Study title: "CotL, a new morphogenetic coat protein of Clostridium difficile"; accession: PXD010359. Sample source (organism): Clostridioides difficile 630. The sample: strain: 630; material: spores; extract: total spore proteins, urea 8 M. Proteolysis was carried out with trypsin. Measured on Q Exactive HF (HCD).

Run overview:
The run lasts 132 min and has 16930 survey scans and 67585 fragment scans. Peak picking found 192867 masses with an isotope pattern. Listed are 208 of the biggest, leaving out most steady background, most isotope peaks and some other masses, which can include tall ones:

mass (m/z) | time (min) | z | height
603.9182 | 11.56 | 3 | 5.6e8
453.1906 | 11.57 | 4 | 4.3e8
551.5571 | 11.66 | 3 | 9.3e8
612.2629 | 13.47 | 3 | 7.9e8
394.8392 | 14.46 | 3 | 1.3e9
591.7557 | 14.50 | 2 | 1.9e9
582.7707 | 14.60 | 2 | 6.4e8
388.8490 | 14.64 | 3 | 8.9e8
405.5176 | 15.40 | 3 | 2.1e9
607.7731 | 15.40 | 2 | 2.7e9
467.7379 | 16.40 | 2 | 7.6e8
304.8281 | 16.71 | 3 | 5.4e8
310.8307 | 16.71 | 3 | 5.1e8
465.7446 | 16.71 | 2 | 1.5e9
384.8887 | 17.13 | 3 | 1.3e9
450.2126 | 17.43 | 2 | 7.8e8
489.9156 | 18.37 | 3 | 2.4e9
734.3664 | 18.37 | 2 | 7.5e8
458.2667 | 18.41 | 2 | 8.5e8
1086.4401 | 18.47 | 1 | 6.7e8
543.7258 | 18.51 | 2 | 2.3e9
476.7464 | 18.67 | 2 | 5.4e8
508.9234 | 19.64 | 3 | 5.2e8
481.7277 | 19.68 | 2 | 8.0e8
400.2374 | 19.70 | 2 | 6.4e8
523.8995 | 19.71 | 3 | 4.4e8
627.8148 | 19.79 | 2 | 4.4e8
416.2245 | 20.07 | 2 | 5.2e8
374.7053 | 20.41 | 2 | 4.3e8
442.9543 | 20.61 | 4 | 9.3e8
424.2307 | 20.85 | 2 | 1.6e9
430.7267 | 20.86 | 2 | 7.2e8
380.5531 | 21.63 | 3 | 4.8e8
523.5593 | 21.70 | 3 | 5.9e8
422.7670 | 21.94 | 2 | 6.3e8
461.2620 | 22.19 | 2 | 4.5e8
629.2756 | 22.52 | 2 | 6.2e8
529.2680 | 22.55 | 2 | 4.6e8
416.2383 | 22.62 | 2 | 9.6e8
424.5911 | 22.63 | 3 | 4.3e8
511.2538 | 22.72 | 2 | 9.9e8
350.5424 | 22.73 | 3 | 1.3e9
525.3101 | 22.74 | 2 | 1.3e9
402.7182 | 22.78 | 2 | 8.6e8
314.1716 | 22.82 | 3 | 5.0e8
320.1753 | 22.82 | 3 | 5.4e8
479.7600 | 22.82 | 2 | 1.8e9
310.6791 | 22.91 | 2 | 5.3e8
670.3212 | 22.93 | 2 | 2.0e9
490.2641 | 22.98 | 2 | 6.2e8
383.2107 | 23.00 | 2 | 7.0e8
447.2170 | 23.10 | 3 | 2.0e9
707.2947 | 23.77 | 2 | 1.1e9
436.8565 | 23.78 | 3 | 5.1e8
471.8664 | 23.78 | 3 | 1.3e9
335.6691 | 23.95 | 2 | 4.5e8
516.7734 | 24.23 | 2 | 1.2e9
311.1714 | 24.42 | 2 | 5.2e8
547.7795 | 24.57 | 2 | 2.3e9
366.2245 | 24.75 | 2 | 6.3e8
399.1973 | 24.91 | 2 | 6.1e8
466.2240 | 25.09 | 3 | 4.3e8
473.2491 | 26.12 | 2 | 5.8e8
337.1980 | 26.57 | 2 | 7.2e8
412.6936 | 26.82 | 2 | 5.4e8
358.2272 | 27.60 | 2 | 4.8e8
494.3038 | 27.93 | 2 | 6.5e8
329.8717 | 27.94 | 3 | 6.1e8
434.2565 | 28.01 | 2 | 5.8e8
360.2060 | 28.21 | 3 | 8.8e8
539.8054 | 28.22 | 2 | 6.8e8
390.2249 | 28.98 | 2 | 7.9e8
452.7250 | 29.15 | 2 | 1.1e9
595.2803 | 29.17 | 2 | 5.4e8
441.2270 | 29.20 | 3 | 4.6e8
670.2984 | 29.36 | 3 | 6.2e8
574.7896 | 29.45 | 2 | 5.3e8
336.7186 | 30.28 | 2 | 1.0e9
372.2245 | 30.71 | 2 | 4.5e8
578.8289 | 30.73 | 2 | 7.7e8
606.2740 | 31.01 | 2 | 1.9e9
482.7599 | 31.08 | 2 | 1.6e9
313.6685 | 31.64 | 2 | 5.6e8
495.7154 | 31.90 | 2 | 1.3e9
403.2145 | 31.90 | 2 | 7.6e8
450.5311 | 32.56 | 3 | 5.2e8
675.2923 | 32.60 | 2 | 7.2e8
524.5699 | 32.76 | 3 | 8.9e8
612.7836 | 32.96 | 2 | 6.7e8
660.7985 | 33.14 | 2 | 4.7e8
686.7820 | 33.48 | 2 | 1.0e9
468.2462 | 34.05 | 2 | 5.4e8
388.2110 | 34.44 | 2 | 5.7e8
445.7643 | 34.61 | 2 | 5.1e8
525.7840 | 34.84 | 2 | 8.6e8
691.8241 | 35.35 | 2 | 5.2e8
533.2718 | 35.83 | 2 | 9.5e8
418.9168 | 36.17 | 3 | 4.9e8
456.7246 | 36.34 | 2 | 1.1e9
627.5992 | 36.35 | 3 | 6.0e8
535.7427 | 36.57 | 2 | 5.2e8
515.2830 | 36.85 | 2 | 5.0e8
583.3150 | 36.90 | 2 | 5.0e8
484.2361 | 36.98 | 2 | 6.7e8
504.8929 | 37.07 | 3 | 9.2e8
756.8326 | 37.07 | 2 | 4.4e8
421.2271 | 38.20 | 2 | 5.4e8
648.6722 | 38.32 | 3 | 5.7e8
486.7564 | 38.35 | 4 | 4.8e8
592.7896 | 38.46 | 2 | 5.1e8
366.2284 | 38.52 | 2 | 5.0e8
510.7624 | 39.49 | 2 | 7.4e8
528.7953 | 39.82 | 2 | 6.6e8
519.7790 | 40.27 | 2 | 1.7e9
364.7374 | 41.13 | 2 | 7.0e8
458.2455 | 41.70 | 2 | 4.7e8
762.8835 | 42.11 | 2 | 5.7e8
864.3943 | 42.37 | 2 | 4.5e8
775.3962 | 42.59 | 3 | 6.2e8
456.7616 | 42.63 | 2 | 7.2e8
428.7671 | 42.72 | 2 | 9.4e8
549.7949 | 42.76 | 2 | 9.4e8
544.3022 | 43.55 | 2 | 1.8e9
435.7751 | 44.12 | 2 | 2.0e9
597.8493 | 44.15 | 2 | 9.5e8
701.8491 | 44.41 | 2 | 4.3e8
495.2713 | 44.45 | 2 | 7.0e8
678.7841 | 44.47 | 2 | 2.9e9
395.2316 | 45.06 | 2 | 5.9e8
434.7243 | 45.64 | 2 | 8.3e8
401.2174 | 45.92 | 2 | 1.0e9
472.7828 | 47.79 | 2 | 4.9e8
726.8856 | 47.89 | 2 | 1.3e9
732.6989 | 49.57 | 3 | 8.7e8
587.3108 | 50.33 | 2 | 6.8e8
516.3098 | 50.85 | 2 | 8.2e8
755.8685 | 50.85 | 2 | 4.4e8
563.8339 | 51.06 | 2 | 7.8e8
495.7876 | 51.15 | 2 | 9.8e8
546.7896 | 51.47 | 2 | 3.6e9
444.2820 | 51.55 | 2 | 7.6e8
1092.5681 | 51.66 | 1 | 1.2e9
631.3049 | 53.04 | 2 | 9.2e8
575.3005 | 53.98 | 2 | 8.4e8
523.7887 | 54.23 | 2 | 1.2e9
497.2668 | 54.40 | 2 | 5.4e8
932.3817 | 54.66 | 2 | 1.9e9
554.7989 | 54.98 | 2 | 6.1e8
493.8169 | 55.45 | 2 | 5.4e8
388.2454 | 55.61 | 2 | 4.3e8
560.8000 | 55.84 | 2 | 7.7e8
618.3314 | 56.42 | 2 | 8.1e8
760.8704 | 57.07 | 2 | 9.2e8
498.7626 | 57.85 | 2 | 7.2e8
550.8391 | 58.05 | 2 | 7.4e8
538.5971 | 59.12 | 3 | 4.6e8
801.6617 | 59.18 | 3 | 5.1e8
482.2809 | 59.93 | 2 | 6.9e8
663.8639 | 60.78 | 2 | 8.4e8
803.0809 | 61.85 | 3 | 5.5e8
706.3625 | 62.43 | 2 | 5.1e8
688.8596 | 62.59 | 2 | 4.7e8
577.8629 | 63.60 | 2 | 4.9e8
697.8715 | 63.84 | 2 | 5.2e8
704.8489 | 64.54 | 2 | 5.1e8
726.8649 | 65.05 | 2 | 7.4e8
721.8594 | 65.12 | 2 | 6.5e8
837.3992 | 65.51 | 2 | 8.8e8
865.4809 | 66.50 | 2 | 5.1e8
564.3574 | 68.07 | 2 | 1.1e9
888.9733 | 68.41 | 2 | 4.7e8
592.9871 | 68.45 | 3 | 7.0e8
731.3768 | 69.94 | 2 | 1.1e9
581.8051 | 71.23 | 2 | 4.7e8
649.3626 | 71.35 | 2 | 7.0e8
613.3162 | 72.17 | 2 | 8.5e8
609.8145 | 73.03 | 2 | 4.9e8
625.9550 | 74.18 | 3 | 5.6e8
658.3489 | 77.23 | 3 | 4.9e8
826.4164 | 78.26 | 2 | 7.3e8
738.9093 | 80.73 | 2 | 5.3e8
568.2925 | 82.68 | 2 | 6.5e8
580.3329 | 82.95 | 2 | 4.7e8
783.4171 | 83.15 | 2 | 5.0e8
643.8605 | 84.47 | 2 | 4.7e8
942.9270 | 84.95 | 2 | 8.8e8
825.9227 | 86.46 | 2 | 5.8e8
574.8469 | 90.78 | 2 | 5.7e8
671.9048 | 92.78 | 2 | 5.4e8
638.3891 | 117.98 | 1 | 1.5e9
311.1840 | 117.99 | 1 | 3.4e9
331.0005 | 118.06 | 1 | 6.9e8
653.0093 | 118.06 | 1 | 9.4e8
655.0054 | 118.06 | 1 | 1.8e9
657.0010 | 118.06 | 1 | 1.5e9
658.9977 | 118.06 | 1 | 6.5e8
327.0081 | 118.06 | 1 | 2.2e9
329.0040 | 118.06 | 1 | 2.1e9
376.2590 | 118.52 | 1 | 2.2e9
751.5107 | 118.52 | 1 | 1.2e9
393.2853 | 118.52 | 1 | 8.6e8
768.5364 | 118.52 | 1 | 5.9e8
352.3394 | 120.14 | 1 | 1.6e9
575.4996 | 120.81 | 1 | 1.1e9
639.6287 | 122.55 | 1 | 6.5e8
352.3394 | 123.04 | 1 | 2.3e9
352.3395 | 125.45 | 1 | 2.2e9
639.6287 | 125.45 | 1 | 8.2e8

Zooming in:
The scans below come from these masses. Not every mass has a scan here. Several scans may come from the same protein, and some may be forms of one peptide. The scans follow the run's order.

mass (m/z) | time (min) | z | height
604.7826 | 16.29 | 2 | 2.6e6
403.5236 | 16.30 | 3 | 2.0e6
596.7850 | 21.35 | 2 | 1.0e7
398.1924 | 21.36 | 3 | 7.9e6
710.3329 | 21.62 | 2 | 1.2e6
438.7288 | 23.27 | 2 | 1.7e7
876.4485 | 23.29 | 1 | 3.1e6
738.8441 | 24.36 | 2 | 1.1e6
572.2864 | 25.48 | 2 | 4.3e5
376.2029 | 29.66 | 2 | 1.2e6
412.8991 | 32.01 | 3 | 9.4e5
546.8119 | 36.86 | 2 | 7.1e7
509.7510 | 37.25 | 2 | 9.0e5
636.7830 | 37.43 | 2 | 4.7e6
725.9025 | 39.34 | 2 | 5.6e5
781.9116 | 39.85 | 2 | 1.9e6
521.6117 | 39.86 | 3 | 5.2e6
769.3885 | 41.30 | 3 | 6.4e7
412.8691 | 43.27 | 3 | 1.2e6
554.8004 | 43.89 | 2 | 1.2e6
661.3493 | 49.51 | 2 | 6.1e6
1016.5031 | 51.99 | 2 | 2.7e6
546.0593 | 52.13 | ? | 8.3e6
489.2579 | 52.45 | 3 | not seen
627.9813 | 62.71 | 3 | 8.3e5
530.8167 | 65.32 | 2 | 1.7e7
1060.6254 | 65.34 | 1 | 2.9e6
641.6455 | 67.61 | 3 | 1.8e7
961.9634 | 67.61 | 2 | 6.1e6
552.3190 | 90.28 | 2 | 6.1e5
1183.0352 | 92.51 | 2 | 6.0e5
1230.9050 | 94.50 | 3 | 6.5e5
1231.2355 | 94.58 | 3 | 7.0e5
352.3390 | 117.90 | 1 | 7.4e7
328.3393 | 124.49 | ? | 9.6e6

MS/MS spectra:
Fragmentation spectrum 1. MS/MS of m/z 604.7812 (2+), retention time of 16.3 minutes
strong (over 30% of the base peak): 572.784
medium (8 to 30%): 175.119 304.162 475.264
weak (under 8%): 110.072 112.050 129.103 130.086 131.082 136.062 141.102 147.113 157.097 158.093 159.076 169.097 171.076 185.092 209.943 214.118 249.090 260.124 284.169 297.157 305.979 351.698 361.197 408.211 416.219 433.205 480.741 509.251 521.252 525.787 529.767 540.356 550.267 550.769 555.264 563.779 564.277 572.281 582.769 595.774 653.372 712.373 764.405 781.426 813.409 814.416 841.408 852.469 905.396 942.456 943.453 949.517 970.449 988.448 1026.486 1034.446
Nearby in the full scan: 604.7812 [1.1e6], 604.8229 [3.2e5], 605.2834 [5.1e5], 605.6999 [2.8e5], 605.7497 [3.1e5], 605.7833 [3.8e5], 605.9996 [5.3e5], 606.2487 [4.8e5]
Interpretation: TM[Oxidation]EELREER
Posterior probability: 0.99
Other candidates: none
Source protein: Trigger factor (tig, Q180E9)
Ion assignments: 158.09 = y1-NH3, 175.12 = y1, 185.09 = b2-CH4SO, 249.09 = b2, 304.16 = y2, 351.70 = y5^2+, 416.22 = y6^2+, 433.21 = y3, 480.74 = y7^2+, 572.28 = y4-NH3, 572.78 = precursor-CH4SO^2+, 595.77 = precursor-H2O^2+, 841.41 = b7-CH4SO, 905.40 = b7, 942.46 = y7-H2O, 943.45 = y7-NH3, 970.45 = b8-CH4SO, 1034.45 = b8

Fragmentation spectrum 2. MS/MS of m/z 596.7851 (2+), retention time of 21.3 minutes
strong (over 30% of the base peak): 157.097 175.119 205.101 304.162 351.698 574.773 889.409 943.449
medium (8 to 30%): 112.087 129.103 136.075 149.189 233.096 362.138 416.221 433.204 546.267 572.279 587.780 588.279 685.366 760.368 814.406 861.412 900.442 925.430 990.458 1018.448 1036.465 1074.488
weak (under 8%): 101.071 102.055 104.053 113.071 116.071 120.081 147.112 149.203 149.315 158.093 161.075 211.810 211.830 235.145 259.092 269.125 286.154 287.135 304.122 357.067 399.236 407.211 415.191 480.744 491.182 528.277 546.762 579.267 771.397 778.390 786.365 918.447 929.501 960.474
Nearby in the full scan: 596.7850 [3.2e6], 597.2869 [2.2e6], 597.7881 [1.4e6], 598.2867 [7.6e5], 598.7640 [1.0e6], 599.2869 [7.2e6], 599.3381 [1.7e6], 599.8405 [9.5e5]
Compared with scan 1, the neutral mass is about 15.99 Da lighter. Recurring here: scan 1's y1, y2, y3, y5^2+, y6^2+ and y7^2+. Shifted by that mass: that scan's b2 to 233.10, b7 to 889.41, b8 to 1018.45.
Interpretation: TMEELREER
Posterior probability: 0.99
Other candidates: none
Source protein: Trigger factor (tig, Q180E9)
Ion assignments: 102.06 = imm(E), 104.05 = imm(M), 112.09 = imm(R-NH3), 158.09 = y1-NH3, 175.12 = y1, 205.10 = a2, 233.10 = b2, 259.09 = internal-EE, 286.15 = y2-H2O, 287.14 = y2-NH3, 304.16 = y2, 351.70 = y5^2+, 362.14 = b3, 399.24 = internal-ELR, 407.21 = y6-H2O^2+, 415.19 = y3-H2O, 416.22 = y6^2+, 433.20 = y3, 480.74 = y7^2+, 491.18 = b4, 528.28 = internal-EELR, 546.27 = y8^2+, 572.28 = y4-NH3, 587.78 = precursor-H2O^2+, 588.28 = precursor-NH3^2+, 685.37 = y5-NH3, 760.37 = b6, 814.41 = y6-NH3, 861.41 = a7, 889.41 = b7, 943.45 = y7-NH3, 960.47 = y7, 990.46 = a8, 1018.45 = b8, 1074.49 = y8-NH3

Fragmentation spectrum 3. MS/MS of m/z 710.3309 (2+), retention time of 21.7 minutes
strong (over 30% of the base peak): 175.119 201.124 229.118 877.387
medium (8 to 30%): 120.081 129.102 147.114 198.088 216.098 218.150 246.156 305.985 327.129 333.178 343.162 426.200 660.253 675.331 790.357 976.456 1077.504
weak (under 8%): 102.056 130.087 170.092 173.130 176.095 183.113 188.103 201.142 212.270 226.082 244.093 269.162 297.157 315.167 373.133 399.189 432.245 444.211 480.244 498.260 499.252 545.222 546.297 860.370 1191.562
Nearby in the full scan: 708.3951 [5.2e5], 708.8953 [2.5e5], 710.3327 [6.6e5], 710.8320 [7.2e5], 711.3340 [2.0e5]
Interpretation: VENTVSDENVDAK
Posterior probability: 0.99
Other candidates: none
Source protein: Trigger factor (tig, Q180E9)
Ion assignments: 102.06 = imm(E), 129.10 = y1-H2O, 130.09 = y1-NH3, 147.11 = y1, 188.10 = internal-NT-CO, 198.09 = internal-NT-H2O, 201.12 = a2, 216.10 = internal-NT, 218.15 = y2, 226.08 = internal-EN-H2O, 229.12 = b2, 244.09 = internal-EN, 315.17 = a3, 333.18 = y3, 343.16 = b3, 426.20 = b4-H2O, 432.25 = y4, 444.21 = b4, 546.30 = y5, 675.33 = y6, 790.36 = y7, 860.37 = y8-NH3, 877.39 = y8, 976.46 = y9, 1077.50 = y10, 1191.56 = y11

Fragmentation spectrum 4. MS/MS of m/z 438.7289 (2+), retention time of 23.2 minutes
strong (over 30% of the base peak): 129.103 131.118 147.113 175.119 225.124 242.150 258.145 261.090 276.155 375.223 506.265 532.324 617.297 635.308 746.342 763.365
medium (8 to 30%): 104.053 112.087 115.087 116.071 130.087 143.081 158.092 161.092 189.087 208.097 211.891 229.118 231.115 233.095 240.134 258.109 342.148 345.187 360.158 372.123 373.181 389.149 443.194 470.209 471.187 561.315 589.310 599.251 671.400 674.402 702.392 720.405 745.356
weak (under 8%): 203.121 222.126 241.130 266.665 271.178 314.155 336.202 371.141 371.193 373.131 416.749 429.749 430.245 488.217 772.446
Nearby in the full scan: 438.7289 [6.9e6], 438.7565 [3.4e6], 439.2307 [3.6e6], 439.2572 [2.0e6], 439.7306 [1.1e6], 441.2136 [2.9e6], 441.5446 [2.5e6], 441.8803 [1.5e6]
Interpretation: LQEMVEK
Posterior probability: 0.99
Other candidates: none
Source protein: Trigger factor (tig, Q180E9)
Ion assignments: 104.05 = imm(M), 129.10 = y1-H2O, 130.09 = y1-NH3, 147.11 = y1, 203.12 = internal-MV-CO, 225.12 = b2-NH3, 229.12 = internal-VE, 231.12 = internal-MV, 233.10 = internal-EM-CO, 242.15 = b2, 258.11 = internal-QE, 258.15 = y2-H2O, 261.09 = internal-EM, 276.16 = y2, 342.15 = internal-EMV-H2O, 360.16 = internal-EMV, 371.14 = internal-QEM-H2O, 371.19 = b3, 373.18 = y6-H2O^2+, 375.22 = y3, 389.15 = internal-QEM, 488.22 = internal-QEMV, 506.27 = y4, 617.30 = y5-H2O, 635.31 = y5, 745.36 = y6-H2O, 746.34 = y6-NH3, 763.37 = y6
Another precursor seems to contribute: STRPFLR/2 at m/z 438.76, with 175.12 = y1, 189.09 = b2, 345.19 = b3, 532.32 = y4, 589.31 = b5, 702.39 = b6

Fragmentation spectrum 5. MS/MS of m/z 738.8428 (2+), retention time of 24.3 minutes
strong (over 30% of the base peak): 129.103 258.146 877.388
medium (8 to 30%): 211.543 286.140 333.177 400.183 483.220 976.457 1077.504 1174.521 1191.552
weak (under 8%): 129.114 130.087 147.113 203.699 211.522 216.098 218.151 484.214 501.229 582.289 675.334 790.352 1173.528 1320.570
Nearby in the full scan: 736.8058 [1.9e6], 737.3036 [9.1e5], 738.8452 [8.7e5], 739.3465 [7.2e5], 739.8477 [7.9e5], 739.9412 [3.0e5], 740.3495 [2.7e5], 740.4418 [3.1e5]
Compared with scan 3, this peptide measures about 57.02 Da heavier. The peaks in common include scan 3's y2, y3, y6, y7, y8, y9, y10 and y11. Moved by the same mass: that scan's b2 to 286.14, b3 to 400.18, b4 to 501.23.
Interpretation: [Carbamidomethyl]-VENTVSDENVDAK
Posterior probability: 0.50
Other candidates: VE[Carbamidomethyl]NTVSDENVDAK, 0.15
Source protein: Trigger factor (tig, Q180E9), if the peptide is right
Ion assignments (first sequence): 129.10 = a1, 130.09 = y1-NH3, 147.11 = y1, 216.10 = internal-NT, 218.15 = y2, 258.15 = a2, 286.14 = b2, 333.18 = y3, 400.18 = b3, 483.22 = b4-H2O, 501.23 = b4, 582.29 = b5-H2O, 675.33 = y6, 790.35 = y7, 877.39 = y8, 976.46 = y9, 1077.50 = y10, 1173.53 = y11-H2O, 1174.52 = y11-NH3, 1191.55 = y11

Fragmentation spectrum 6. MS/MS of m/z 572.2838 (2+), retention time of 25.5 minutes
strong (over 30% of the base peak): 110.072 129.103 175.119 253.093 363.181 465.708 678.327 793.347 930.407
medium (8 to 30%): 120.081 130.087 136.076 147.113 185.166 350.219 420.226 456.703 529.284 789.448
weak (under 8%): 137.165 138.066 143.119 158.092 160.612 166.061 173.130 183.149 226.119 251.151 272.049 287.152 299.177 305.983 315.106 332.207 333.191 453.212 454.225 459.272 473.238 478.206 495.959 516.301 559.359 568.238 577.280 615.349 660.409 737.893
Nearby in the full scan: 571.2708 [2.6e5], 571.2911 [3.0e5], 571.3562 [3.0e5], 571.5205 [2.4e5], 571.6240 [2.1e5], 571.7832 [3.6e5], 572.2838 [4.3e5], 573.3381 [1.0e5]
Interpretation: VIHDTVDMGR with an M+1 precursor
Posterior probability: 0.99
Other candidates: none
Source protein: Glutathione hydrolase proenzyme (ggt, Q18C54)
Ion assignments: 110.07 = imm(H), 158.09 = y1-NH3, 175.12 = y1, 185.17 = a2, 251.15 = internal-IH, 253.09 = internal-HD, 332.21 = b3-H2O, 350.22 = b3, 363.18 = y3, 453.21 = internal-HDTV, 456.70 = y8-H2O^2+, 465.71 = y8^2+, 478.21 = y4, 577.28 = y5, 678.33 = y6, 793.35 = y7, 930.41 = y8

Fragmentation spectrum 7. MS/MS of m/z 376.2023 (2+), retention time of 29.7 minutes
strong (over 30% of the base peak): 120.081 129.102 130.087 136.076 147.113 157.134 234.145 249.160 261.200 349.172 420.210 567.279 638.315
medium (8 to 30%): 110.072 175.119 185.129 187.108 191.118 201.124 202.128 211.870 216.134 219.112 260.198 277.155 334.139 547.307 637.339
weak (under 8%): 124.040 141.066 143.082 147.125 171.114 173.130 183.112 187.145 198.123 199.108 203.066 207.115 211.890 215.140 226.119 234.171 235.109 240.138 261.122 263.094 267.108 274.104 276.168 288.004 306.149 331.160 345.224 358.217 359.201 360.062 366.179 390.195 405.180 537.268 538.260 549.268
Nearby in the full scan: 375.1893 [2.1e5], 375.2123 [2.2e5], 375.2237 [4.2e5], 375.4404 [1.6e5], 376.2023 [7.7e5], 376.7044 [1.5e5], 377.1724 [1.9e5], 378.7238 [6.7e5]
Interpretation: LAFADSK
Posterior probability: 0.99
Other candidates: none
Source protein: Glutathione hydrolase proenzyme (ggt, Q18C54)
Ion assignments: 120.08 = imm(F), 129.10 = y1-H2O, 130.09 = y1-NH3, 147.11 = y1, 157.13 = a2, 185.13 = b2, 191.12 = internal-AF-CO, 203.07 = internal-DS, 216.13 = y2-H2O, 219.11 = internal-AF, 234.15 = y2, 274.10 = internal-ADS, 331.16 = y3-H2O, 334.14 = internal-FAD, 349.17 = y3, 405.18 = internal-AFAD, 420.21 = y4, 549.27 = y5-H2O, 567.28 = y5, 638.32 = y6

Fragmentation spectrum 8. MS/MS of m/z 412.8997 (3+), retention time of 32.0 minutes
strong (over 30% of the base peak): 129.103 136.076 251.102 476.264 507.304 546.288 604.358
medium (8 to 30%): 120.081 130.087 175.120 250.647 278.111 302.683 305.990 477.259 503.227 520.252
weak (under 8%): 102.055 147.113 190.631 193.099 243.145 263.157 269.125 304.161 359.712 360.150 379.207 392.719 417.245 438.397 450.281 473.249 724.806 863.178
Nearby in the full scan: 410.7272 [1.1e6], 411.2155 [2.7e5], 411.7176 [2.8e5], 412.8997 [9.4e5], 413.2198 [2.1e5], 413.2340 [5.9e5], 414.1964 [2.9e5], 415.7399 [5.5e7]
Interpretation: NKYNIPGFRK
Posterior probability: 0.98
Other candidates: none
Source protein: Trigger factor (tig, Q180E9)
Ion assignments: 120.08 = imm(F), 129.10 = y1-H2O, 130.09 = y1-NH3, 136.08 = imm(Y), 147.11 = y1, 243.15 = b2, 278.11 = internal-YN, 302.68 = y5^2+, 450.28 = y3, 503.23 = b4-NH3, 507.30 = y4, 520.25 = b4, 604.36 = y5

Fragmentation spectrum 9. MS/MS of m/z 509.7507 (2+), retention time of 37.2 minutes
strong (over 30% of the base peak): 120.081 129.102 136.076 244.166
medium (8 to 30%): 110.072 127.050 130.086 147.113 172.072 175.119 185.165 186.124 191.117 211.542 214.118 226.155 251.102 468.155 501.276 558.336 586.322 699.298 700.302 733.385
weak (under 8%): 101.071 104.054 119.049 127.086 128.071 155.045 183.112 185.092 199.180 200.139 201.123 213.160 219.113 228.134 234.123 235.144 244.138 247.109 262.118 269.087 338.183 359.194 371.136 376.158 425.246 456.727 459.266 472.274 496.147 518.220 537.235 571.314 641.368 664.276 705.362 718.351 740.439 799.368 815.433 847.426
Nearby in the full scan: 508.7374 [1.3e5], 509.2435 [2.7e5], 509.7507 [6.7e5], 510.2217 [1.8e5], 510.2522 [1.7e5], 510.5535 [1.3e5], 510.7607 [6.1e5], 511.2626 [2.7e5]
Interpretation: GNNFNLDPK
Posterior probability: 0.99
Other candidates: none
Source protein: Glutathione hydrolase proenzyme (ggt, Q18C54)
Ion assignments: 120.08 = imm(F), 129.10 = y1-H2O, 130.09 = y1-NH3, 147.11 = y1, 155.05 = b2-NH3, 172.07 = b2, 226.16 = y2-H2O, 244.17 = y2, 269.09 = b3-NH3, 359.19 = y3, 472.27 = y4, 586.32 = y5, 733.39 = y6, 847.43 = y7

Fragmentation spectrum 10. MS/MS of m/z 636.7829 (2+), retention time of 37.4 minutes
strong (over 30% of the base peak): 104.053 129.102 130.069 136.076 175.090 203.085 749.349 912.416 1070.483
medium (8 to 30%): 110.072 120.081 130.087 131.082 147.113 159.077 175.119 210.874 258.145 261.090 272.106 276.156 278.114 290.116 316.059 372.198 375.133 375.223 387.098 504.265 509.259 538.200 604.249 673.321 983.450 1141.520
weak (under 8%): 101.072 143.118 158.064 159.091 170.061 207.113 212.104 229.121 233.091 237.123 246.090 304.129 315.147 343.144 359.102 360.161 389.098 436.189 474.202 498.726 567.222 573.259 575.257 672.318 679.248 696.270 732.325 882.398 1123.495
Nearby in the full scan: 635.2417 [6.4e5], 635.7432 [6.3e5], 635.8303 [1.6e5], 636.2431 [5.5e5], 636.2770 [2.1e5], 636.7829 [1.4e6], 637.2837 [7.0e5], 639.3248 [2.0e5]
Interpretation: MASAYNMEVEK
Posterior probability: 0.99
Other candidates: none
Source protein: Trigger factor (tig, Q180E9)
Ion assignments: 104.05 = imm(M), 129.10 = y1-H2O, 130.09 = y1-NH3, 131.08 = internal-AS-CO, 136.08 = imm(Y), 147.11 = y1, 159.08 = internal-AS, 175.09 = a2, 203.09 = b2, 246.09 = internal-NM, 258.15 = y2-H2O, 261.09 = internal-ME, 272.11 = b3-H2O, 276.16 = y2, 278.11 = internal-YN, 290.12 = b3, 343.14 = b4-H2O, 360.16 = internal-MEV, 375.13 = internal-NME, 375.22 = y3, 474.20 = internal-NMEV, 504.27 = y4, 538.20 = internal-YNME, 732.33 = y6-NH3, 749.35 = y6, 912.42 = y7, 983.45 = y8, 1070.48 = y9, 1141.52 = y10

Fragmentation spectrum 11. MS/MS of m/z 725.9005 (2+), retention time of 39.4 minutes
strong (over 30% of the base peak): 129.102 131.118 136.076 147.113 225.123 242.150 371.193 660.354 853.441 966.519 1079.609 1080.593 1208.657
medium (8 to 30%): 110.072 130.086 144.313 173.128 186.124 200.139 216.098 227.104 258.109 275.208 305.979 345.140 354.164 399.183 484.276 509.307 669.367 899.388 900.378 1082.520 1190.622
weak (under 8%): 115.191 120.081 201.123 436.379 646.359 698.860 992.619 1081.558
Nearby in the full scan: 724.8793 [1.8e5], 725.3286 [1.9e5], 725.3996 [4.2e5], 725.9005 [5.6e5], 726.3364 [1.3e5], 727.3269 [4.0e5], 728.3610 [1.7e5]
Interpretation: IQELLSQEYAKK with an M+1 precursor
Posterior probability: 0.99
Other candidates: none
Source protein: Glutathione hydrolase proenzyme (ggt, Q18C54)
Ion assignments: 129.10 = y1-H2O, 130.09 = y1-NH3, 136.08 = imm(Y), 147.11 = y1, 173.13 = internal-LS-CO, 200.14 = internal-AK, 201.12 = internal-LS, 216.10 = internal-SQ, 225.12 = b2-NH3, 242.15 = b2, 258.11 = internal-QE, 275.21 = y2, 345.14 = internal-SQE, 354.16 = b3-NH3, 371.19 = b3, 484.28 = b4, 509.31 = y4, 853.44 = y7, 966.52 = y8, 1079.61 = y9, 1208.66 = y10

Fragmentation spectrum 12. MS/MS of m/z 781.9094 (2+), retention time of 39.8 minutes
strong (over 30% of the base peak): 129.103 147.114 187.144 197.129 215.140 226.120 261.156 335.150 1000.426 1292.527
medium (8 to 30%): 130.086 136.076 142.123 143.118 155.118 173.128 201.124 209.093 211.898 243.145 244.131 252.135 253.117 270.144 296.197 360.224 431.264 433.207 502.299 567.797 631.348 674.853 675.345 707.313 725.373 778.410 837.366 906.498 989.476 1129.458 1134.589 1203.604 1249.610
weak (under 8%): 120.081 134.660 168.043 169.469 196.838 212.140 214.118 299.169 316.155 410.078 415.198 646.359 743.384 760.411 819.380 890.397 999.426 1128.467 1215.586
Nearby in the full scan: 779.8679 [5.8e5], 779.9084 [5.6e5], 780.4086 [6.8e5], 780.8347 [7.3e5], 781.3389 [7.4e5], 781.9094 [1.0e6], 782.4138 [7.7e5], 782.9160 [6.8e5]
Interpretation: ITVDNNKFEAAVNK
Posterior probability: 0.99
Other candidates: none
Source protein: Trigger factor (tig, Q180E9)
Ion assignments: 120.08 = imm(F), 129.10 = y1-H2O, 130.09 = y1-NH3, 147.11 = y1, 173.13 = internal-TV-CO, 187.14 = a2, 197.13 = b2-H2O, 201.12 = internal-TV, 214.12 = internal-VN, 215.14 = b2, 243.15 = y2-H2O, 244.13 = y2-NH3, 261.16 = y2, 296.20 = b3-H2O, 360.22 = y3, 431.26 = y4, 502.30 = y5, 567.80 = y10^2+, 631.35 = y6, 674.85 = y12^2+, 725.37 = y13^2+, 760.41 = y7-H2O, 778.41 = y7, 906.50 = y8, 1134.59 = y10, 1203.60 = b11, 1249.61 = y11

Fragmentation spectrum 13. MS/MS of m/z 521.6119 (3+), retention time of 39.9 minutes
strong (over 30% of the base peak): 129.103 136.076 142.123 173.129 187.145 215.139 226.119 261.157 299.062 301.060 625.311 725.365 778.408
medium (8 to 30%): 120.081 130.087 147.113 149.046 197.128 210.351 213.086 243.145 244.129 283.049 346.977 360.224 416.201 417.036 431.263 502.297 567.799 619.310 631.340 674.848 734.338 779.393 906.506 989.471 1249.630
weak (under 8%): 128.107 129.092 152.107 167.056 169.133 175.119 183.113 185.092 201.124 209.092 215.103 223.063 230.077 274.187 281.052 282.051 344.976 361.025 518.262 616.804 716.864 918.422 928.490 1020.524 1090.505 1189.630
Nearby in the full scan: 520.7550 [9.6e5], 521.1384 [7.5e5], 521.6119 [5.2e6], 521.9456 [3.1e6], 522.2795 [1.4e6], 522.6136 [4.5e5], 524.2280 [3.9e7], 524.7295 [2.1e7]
Same neutral mass as scan 12, in a different charge state and at about the same time. Shared peaks include that scan's y5, y6, y7, y8, y10^2+, y11, y12^2+ and y13^2+.
Interpretation: ITVDNNKFEAAVNK
Posterior probability: 0.99
Other candidates: none
Source protein: Trigger factor (tig, Q180E9)
Ion assignments: 120.08 = imm(F), 129.10 = y1-H2O, 130.09 = y1-NH3, 147.11 = y1, 173.13 = internal-TV-CO, 183.11 = internal-TV-H2O, 187.15 = a2, 197.13 = b2-H2O, 201.12 = internal-TV, 215.10 = internal-VD, 215.14 = b2, 230.08 = internal-DN, 243.15 = y2-H2O, 244.13 = y2-NH3, 261.16 = y2, 360.22 = y3, 431.26 = y4, 502.30 = y5, 567.80 = y10^2+, 616.80 = y11-NH3^2+, 625.31 = y11^2+, 631.34 = y6, 674.85 = y12^2+, 716.86 = y13-NH3^2+, 725.37 = y13^2+, 778.41 = y7, 906.51 = y8, 1249.63 = y11

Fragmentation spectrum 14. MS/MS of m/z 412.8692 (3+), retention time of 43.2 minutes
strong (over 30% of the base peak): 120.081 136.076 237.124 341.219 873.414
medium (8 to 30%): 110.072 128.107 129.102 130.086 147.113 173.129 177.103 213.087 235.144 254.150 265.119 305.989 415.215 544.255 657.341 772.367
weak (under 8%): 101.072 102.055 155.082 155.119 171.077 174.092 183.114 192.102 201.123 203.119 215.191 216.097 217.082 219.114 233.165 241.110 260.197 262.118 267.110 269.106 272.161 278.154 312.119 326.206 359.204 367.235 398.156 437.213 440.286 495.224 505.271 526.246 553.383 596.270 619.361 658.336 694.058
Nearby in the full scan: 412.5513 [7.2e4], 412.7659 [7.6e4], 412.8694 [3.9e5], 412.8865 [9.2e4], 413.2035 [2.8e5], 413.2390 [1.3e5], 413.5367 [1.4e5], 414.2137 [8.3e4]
Interpretation: TYVTDIEHMK
Posterior probability: 0.99
Other candidates: none
Source protein: Glutathione hydrolase proenzyme (ggt, Q18C54)
Ion assignments: 102.06 = imm(E), 110.07 = imm(H), 129.10 = y1-H2O, 130.09 = y1-NH3, 136.08 = imm(Y), 147.11 = y1, 173.13 = internal-VT-CO, 183.11 = internal-VT-H2O, 201.12 = internal-VT, 217.08 = internal-TD, 237.12 = a2, 265.12 = b2, 267.11 = internal-EH, 269.11 = internal-HM, 278.15 = y2, 415.22 = y3, 437.21 = y7^2+, 495.22 = internal-DIEH, 526.25 = y4-H2O, 544.26 = y4, 657.34 = y5, 772.37 = y6, 873.41 = y7

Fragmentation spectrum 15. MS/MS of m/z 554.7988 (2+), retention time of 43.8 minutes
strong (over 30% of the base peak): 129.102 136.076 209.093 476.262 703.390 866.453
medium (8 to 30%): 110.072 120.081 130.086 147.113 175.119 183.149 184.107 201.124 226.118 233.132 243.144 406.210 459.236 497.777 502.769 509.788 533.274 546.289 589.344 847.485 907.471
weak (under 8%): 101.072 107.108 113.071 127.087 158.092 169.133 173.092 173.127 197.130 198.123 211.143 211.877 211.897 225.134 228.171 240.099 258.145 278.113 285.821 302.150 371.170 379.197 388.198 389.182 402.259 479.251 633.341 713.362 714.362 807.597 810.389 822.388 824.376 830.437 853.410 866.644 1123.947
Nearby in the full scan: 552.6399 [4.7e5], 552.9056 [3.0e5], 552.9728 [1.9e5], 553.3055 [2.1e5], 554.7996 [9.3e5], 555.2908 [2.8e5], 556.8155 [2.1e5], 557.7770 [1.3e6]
Interpretation: NKYNIPGFR
Posterior probability: 0.98
Other candidates: none
Source protein: Trigger factor (tig, Q180E9)
Ion assignments: 120.08 = imm(F), 136.08 = imm(Y), 158.09 = y1-NH3, 175.12 = y1, 183.15 = internal-IP-CO, 211.14 = internal-IP, 225.13 = b2-H2O, 226.12 = b2-NH3, 243.14 = b2, 278.11 = internal-YN, 302.15 = internal-PGF, 388.20 = b3-H2O, 389.18 = b3-NH3, 406.21 = b3, 459.24 = y4-NH3, 476.26 = y4, 497.78 = y8^2+, 546.29 = precursor-NH3^2+, 589.34 = y5, 633.34 = b5, 703.39 = y6, 713.36 = b6-NH3, 866.45 = y7

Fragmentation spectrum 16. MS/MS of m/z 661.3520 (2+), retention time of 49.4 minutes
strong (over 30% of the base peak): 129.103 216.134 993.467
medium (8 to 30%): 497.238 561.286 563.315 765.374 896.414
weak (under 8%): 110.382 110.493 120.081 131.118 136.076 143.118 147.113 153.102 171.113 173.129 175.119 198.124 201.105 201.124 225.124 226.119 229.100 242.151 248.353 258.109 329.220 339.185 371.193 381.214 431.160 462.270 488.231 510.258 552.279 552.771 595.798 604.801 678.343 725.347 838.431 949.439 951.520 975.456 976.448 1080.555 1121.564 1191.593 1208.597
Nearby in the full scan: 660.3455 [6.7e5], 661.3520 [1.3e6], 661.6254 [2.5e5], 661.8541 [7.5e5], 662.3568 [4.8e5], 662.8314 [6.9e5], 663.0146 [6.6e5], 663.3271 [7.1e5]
Interpretation: IQELLSQEYAK
Posterior probability: 0.90
Other candidates: none
Source protein: Glutathione hydrolase proenzyme (ggt, Q18C54)
Ion assignments: 129.10 = y1-H2O, 136.08 = imm(Y), 147.11 = y1, 201.12 = y2-NH3, 225.12 = b2-NH3, 242.15 = b2, 371.19 = b3, 381.21 = y3, 510.26 = y4, 725.35 = y6, 838.43 = y7, 951.52 = y8, 1080.56 = y9, 1191.59 = y10-NH3

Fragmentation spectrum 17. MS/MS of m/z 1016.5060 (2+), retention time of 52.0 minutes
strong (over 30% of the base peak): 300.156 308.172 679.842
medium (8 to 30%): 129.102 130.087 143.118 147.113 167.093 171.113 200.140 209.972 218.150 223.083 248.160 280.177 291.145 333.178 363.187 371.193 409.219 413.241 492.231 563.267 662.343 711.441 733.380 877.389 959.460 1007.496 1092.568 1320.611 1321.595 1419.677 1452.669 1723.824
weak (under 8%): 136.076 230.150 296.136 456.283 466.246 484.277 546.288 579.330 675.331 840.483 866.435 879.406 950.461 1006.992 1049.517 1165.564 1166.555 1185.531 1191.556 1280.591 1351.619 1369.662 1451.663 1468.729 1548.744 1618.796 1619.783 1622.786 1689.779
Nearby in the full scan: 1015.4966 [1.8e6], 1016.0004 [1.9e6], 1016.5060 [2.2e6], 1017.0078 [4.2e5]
Interpretation: GIEIAKVENTVSDENVDAK with an M+1 precursor
Posterior probability: 0.50
Other candidates: GIEIAKVEN[Deamidated]TVSDENVDAK, 0.30
Source protein: Trigger factor (tig, Q180E9)
Ion assignments (first sequence): 129.10 = y1-H2O, 130.09 = y1-NH3, 143.12 = a2, 147.11 = y1, 171.11 = b2, 200.14 = y2-H2O, 218.15 = y2, 300.16 = b3, 333.18 = y3, 413.24 = b4, 456.28 = a5, 484.28 = b5, 546.29 = y5, 675.33 = y6, 711.44 = b7, 840.48 = b8, 866.44 = y16^2+, 877.39 = y8, 1007.50 = precursor-NH3^2+, 1191.56 = y11, 1419.68 = y13, 1468.73 = b14-NH3, 1618.80 = y15

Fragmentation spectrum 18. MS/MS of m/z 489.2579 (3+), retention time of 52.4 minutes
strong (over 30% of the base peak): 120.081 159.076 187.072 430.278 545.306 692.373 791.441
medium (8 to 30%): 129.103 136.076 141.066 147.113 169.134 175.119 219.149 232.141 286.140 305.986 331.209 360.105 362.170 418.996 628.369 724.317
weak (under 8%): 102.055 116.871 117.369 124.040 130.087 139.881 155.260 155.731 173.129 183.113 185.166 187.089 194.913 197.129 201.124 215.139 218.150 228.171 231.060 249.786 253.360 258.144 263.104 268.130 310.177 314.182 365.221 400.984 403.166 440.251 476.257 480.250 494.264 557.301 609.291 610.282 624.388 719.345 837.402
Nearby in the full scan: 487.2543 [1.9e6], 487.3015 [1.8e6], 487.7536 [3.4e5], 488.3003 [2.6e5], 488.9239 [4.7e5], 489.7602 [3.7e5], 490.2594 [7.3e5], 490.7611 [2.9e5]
Interpretation: VKELSALDDEFAK with an M+1 precursor
Posterior probability: 0.99
Other candidates: none
Source protein: Trigger factor (tig, Q180E9)
Ion assignments: 102.06 = imm(E), 120.08 = imm(F), 129.10 = y1-H2O, 130.09 = y1-NH3, 147.11 = y1, 183.11 = y3^2+, 201.12 = y2-NH3, 218.15 = y2, 228.17 = b2, 365.22 = y3, 476.26 = y4-H2O, 494.26 = y4, 609.29 = y5, 628.37 = b6, 724.32 = y6, 837.40 = y7

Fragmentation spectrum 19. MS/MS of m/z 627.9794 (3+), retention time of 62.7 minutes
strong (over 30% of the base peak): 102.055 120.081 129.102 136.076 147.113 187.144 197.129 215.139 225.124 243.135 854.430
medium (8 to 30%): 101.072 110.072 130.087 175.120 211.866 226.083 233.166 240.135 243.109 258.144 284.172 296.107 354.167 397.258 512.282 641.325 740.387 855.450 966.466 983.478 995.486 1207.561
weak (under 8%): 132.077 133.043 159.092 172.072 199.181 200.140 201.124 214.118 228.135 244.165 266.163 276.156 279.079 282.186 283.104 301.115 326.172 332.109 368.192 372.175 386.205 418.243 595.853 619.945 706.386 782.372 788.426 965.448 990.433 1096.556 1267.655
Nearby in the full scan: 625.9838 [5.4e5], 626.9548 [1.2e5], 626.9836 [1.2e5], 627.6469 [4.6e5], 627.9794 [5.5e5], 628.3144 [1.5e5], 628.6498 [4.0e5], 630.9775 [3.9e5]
Interpretation: ELELEGNIENVEDIHK with an M+1 precursor
Posterior probability: 0.98
Other candidates: none
Source protein: Glutathione hydrolase proenzyme (ggt, Q18C54)
Ion assignments: 102.06 = a1, 110.07 = imm(H), 129.10 = y1-H2O, 130.09 = y1-NH3, 147.11 = y1, 172.07 = internal-GN, 200.14 = internal-NI-CO, 214.12 = internal-NV, 215.14 = a2, 225.12 = b2-H2O, 228.14 = internal-NI, 243.14 = b2, 266.16 = y2-H2O, 283.10 = internal-EGN-H2O, 284.17 = y2, 301.12 = internal-EGN, 354.17 = b3-H2O, 372.18 = b3, 397.26 = y3, 512.28 = y4, 641.33 = y5, 740.39 = y6, 854.43 = y7, 966.47 = y8-NH3, 983.48 = y8, 1096.56 = y9

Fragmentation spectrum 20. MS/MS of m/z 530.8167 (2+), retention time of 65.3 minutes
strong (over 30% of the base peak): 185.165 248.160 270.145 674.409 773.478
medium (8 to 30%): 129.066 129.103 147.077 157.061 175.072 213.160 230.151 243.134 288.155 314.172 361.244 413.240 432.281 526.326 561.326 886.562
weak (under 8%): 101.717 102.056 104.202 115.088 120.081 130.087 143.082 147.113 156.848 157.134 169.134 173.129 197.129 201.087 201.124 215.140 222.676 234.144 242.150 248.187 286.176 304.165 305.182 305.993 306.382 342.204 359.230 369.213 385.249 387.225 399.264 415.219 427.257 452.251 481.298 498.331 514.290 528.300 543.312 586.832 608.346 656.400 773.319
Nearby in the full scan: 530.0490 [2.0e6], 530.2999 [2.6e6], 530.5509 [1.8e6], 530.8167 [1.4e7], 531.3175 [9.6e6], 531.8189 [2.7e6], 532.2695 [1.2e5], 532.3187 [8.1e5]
Interpretation: SSLVLEAITK
Posterior probability: 0.99
Other candidates: none
Source protein: Trigger factor (tig, Q180E9)
Ion assignments: 102.06 = imm(E), 129.10 = y1-H2O, 130.09 = y1-NH3, 147.08 = a2, 147.11 = y1, 157.06 = b2-H2O, 173.13 = internal-SL-CO, 175.07 = b2, 185.17 = internal-LV-CO, 197.13 = internal-IT-H2O, 201.09 = internal-EA, 201.12 = internal-SL, 213.16 = internal-LV, 215.14 = internal-IT, 230.15 = y2-H2O, 243.13 = internal-LE, 248.16 = y2, 270.15 = b3-H2O, 286.18 = internal-AIT, 288.16 = b3, 314.17 = internal-LEA, 342.20 = internal-VLE, 359.23 = a4, 361.24 = y3, 369.21 = b4-H2O, 387.23 = b4, 413.24 = internal-VLEA, 415.22 = internal-EAIT, 427.26 = internal-LEAI, 432.28 = y4, 543.31 = y5-H2O, 561.33 = y5, 656.40 = y6-H2O, 674.41 = y6, 773.48 = y7, 886.56 = y8

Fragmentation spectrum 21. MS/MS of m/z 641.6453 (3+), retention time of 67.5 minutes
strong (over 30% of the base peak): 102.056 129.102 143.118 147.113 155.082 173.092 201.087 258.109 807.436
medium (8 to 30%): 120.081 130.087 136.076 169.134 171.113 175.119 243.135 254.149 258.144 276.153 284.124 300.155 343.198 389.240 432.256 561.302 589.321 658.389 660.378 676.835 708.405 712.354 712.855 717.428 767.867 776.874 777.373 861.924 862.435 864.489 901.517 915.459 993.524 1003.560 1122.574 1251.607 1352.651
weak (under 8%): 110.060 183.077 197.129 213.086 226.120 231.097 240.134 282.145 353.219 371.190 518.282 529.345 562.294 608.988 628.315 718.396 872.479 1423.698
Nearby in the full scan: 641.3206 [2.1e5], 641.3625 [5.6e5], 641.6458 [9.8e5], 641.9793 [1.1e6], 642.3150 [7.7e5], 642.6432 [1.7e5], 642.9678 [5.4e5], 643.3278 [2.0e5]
Interpretation: AEGIEATEEEFKAELEK
Posterior probability: 0.99
Other candidates: none
Source protein: Trigger factor (tig, Q180E9)
Ion assignments: 102.06 = imm(E), 120.08 = imm(F), 129.10 = y1-H2O, 130.09 = y1-NH3, 143.12 = internal-GI-CO, 147.11 = y1, 171.11 = internal-GI, 173.09 = a2, 183.08 = b2-H2O, 201.09 = b2, 213.09 = internal-TE-H2O, 231.10 = internal-TE, 243.14 = internal-IE, 258.11 = b3, 258.14 = y2-H2O, 276.15 = y2, 282.15 = internal-EGI-H2O, 300.16 = internal-EGI, 343.20 = a4, 371.19 = b4, 389.24 = y3, 518.28 = y4, 589.32 = y5, 676.84 = y11^2+, 712.35 = y12^2+, 712.86 = y12^2+ 13C, 767.87 = y13-H2O^2+, 776.87 = y13^2+, 777.37 = y13^2+ 13C, 861.92 = y15^2+, 864.49 = y7, 993.52 = y8, 1122.57 = y9, 1251.61 = y10, 1352.65 = y11, 1423.70 = y12

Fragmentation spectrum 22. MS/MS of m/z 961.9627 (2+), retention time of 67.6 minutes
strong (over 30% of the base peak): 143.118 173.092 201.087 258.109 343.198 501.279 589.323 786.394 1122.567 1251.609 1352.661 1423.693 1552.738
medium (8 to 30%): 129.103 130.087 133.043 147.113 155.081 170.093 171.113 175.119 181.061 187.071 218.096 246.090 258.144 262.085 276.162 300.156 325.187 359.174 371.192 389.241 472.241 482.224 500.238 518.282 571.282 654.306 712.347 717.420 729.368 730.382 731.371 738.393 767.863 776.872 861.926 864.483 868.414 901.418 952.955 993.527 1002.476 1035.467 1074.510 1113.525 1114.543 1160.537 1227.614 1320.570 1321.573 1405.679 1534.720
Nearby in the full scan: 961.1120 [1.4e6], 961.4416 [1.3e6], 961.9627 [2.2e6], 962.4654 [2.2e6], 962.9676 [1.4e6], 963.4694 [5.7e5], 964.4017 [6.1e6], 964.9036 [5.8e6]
Same neutral mass as scan 21, at another charge and at about the same time. Recurring here: that scan's y8, y9, y10, y11, y12, y12^2+, y13^2+ and y15^2+.
Interpretation: AEGIEATEEEFKAELEK
Posterior probability: 0.99
Other candidates: none
Source protein: Trigger factor (tig, Q180E9)
Ion assignments: 129.10 = y1-H2O, 130.09 = y1-NH3, 143.12 = internal-GI-CO, 147.11 = y1, 171.11 = internal-GI, 173.09 = a2, 187.07 = internal-EG, 201.09 = b2, 258.11 = b3, 258.14 = y2-H2O, 300.16 = internal-EGI, 343.20 = a4, 371.19 = b4, 389.24 = y3, 472.24 = a5, 482.22 = b5-H2O, 500.24 = b5, 518.28 = y4, 589.32 = y5, 654.31 = b7-H2O, 712.35 = y12^2+, 717.42 = y6, 776.87 = y13^2+, 861.93 = y15^2+, 864.48 = y7, 952.96 = precursor-H2O^2+, 993.53 = y8, 1122.57 = y9, 1251.61 = y10, 1352.66 = y11, 1405.68 = y12-H2O, 1423.69 = y12, 1552.74 = y13

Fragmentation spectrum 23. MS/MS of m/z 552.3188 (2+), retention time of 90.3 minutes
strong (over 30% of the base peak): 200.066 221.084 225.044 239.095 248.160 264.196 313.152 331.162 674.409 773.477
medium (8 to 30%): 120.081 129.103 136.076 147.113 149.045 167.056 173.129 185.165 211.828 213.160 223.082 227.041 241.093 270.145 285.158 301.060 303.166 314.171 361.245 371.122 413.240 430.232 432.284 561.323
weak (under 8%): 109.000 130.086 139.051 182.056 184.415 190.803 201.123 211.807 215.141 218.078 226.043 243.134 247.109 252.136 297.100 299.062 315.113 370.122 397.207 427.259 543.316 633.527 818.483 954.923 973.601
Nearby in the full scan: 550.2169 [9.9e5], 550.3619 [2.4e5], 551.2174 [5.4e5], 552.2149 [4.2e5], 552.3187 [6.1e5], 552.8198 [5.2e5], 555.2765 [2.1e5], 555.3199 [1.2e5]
Against scan 20, the neutral mass is about 43.00 Da heavier. Recurring here: scan 20's y1, y2, y3, y4, y5, y6 and y7. Moved by the same mass: scan 20's b2 to 218.08, b3 to 331.16, b4 to 430.23.
Interpretation: [Carbamyl]-SSLVLEAITK
Posterior probability: 0.90
Other candidates: none
Source protein: Trigger factor (tig, Q180E9)
Ion assignments: 129.10 = y1-H2O, 130.09 = y1-NH3, 147.11 = y1, 173.13 = internal-SL-CO, 185.17 = internal-LV-CO, 200.07 = b2-H2O, 201.12 = internal-SL, 213.16 = internal-LV, 215.14 = internal-IT, 218.08 = b2, 243.13 = internal-LE, 248.16 = y2, 303.17 = a3, 313.15 = b3-H2O, 314.17 = internal-LEA, 331.16 = b3, 361.25 = y3, 413.24 = internal-VLEA, 430.23 = b4, 432.28 = y4, 543.32 = b5, 561.32 = y5, 674.41 = y6, 773.48 = y7, 973.60 = y9

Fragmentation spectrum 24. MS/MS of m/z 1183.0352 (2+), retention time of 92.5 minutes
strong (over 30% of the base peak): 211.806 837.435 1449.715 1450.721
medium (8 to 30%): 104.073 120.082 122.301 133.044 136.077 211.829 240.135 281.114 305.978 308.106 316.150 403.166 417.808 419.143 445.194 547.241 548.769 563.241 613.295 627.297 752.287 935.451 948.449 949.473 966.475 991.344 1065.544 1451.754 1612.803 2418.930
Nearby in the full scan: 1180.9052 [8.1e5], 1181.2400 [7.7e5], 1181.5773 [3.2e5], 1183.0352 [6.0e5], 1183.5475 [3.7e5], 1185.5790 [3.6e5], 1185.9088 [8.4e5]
Interpretation: SDLEC[Carbamidomethyl]FYPTWVEPISTEYK with an M+1 precursor
Posterior probability: 0.90
Other candidates: none
Source protein: Glutathione hydrolase proenzyme (ggt, Q18C54)
Ion assignments: 120.08 = imm(F), 133.04 = imm(C(cam)), 136.08 = imm(Y), 308.11 = internal-C[Carbamidomethyl]F, 316.15 = b3, 403.17 = internal-LEC[Carbamidomethyl], 445.19 = b4, 613.30 = internal-PTWVE, 627.30 = y5, 752.29 = b6, 837.44 = y7, 948.45 = y8-H2O, 966.48 = y8, 1065.54 = y9, 1449.72 = y12, 1450.72 = y12 13C, 1612.80 = y13

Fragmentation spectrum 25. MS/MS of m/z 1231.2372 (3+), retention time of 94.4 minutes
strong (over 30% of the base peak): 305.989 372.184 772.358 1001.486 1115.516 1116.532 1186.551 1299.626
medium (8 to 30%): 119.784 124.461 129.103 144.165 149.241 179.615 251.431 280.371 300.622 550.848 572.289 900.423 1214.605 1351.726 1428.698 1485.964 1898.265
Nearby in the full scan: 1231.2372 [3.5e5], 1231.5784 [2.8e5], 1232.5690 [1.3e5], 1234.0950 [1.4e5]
Interpretation: DGKAPEAGDIFIC[Carbamidomethyl]EEQASTLEEIANTQAESFYR with an M+2 precursor
Posterior probability: 0.90
Other candidates: none
Source protein: Glutathione hydrolase proenzyme (ggt, Q18C54)
Ion assignments: 372.18 = b4, 572.29 = y4, 772.36 = y6, 900.42 = y7, 1001.49 = y8, 1115.52 = y9, 1186.55 = y10, 1214.61 = b12, 1299.63 = y11, 1428.70 = y12

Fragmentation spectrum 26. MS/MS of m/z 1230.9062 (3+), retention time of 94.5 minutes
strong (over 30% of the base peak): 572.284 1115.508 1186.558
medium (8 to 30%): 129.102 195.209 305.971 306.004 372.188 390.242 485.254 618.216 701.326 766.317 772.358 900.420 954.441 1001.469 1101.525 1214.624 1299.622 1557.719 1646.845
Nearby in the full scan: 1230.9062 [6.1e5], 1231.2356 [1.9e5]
Interpretation: DGKAPEAGDIFIC[Carbamidomethyl]EEQASTLEEIANTQAESFYR with an M+1 precursor
Posterior probability: 0.90
Other candidates: none
Source protein: Glutathione hydrolase proenzyme (ggt, Q18C54)
Ion assignments: 372.19 = b4, 485.25 = y3, 572.28 = y4, 701.33 = y5, 772.36 = y6, 900.42 = y7, 954.44 = b10, 1001.47 = y8, 1101.53 = b11, 1115.51 = y9, 1186.56 = y10, 1214.62 = b12, 1299.62 = y11, 1557.72 = y13

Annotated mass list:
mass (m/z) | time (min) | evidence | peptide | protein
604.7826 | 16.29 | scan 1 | TM[Oxidation]EELREER | tig
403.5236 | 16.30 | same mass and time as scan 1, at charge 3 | TM[Oxidation]EELREER | tig
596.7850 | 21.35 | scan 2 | TMEELREER | tig
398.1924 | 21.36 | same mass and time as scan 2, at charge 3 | TMEELREER | tig
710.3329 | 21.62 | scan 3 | VENTVSDENVDAK | tig
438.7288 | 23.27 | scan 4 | LQEMVEK | tig
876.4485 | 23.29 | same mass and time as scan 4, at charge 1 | LQEMVEK | tig
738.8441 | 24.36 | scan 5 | [Carbamidomethyl]-VENTVSDENVDAK (uncertain) | tig, if the peptide is right
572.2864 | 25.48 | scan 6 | VIHDTVDMGR with an M+1 precursor | ggt
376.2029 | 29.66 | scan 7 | LAFADSK | ggt
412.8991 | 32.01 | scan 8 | NKYNIPGFRK | tig
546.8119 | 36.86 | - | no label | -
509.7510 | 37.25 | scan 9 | GNNFNLDPK | ggt
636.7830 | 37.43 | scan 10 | MASAYNMEVEK | tig
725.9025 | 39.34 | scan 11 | IQELLSQEYAKK with an M+1 precursor | ggt
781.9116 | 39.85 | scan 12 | ITVDNNKFEAAVNK | tig
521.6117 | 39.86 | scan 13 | ITVDNNKFEAAVNK | tig
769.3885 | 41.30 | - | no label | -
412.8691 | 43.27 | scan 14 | TYVTDIEHMK | ggt
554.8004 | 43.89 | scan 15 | NKYNIPGFR | tig
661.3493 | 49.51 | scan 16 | IQELLSQEYAK | ggt
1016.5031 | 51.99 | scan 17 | GIEIAKVENTVSDENVDAK with an M+1 precursor (uncertain) | tig
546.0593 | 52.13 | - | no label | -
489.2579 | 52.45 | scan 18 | VKELSALDDEFAK with an M+1 precursor | tig
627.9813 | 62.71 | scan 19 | ELELEGNIENVEDIHK with an M+1 precursor | ggt
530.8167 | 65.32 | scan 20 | SSLVLEAITK | tig
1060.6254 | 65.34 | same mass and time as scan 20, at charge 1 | SSLVLEAITK | tig
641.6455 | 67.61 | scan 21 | AEGIEATEEEFKAELEK | tig
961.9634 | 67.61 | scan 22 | AEGIEATEEEFKAELEK | tig
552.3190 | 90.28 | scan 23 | [Carbamyl]-SSLVLEAITK | tig
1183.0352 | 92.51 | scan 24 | SDLEC[Carbamidomethyl]FYPTWVEPISTEYK with an M+1 precursor | ggt
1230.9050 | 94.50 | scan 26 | DGKAPEAGDIFIC[Carbamidomethyl]EEQASTLEEIANTQAESFYR with an M+1 precursor | ggt
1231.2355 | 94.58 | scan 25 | DGKAPEAGDIFIC[Carbamidomethyl]EEQASTLEEIANTQAESFYR with an M+2 precursor | ggt
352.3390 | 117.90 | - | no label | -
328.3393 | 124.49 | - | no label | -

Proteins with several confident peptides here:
- Scans 1, 2, 3, 4, 8, 10, 12, 13, 15, 17, 18, 20, 21, 22 and 23: 11 peptides of Trigger factor (tig, Q180E9). These scans cover residues 17-30, 37-46, 123-148, 244-256, 340-348 and 358-395 of its 428 residues. Scan 5 may belong here too.
- Scans 6, 7, 9, 11, 14, 16, 19, 24, 25 and 26: 9 peptides of Glutathione hydrolase proenzyme (ggt, Q18C54). These scans cover residues 186-218, 239-257, 282-297, 304-320, 323-334, 397-405 and 501-510 of its 537 residues.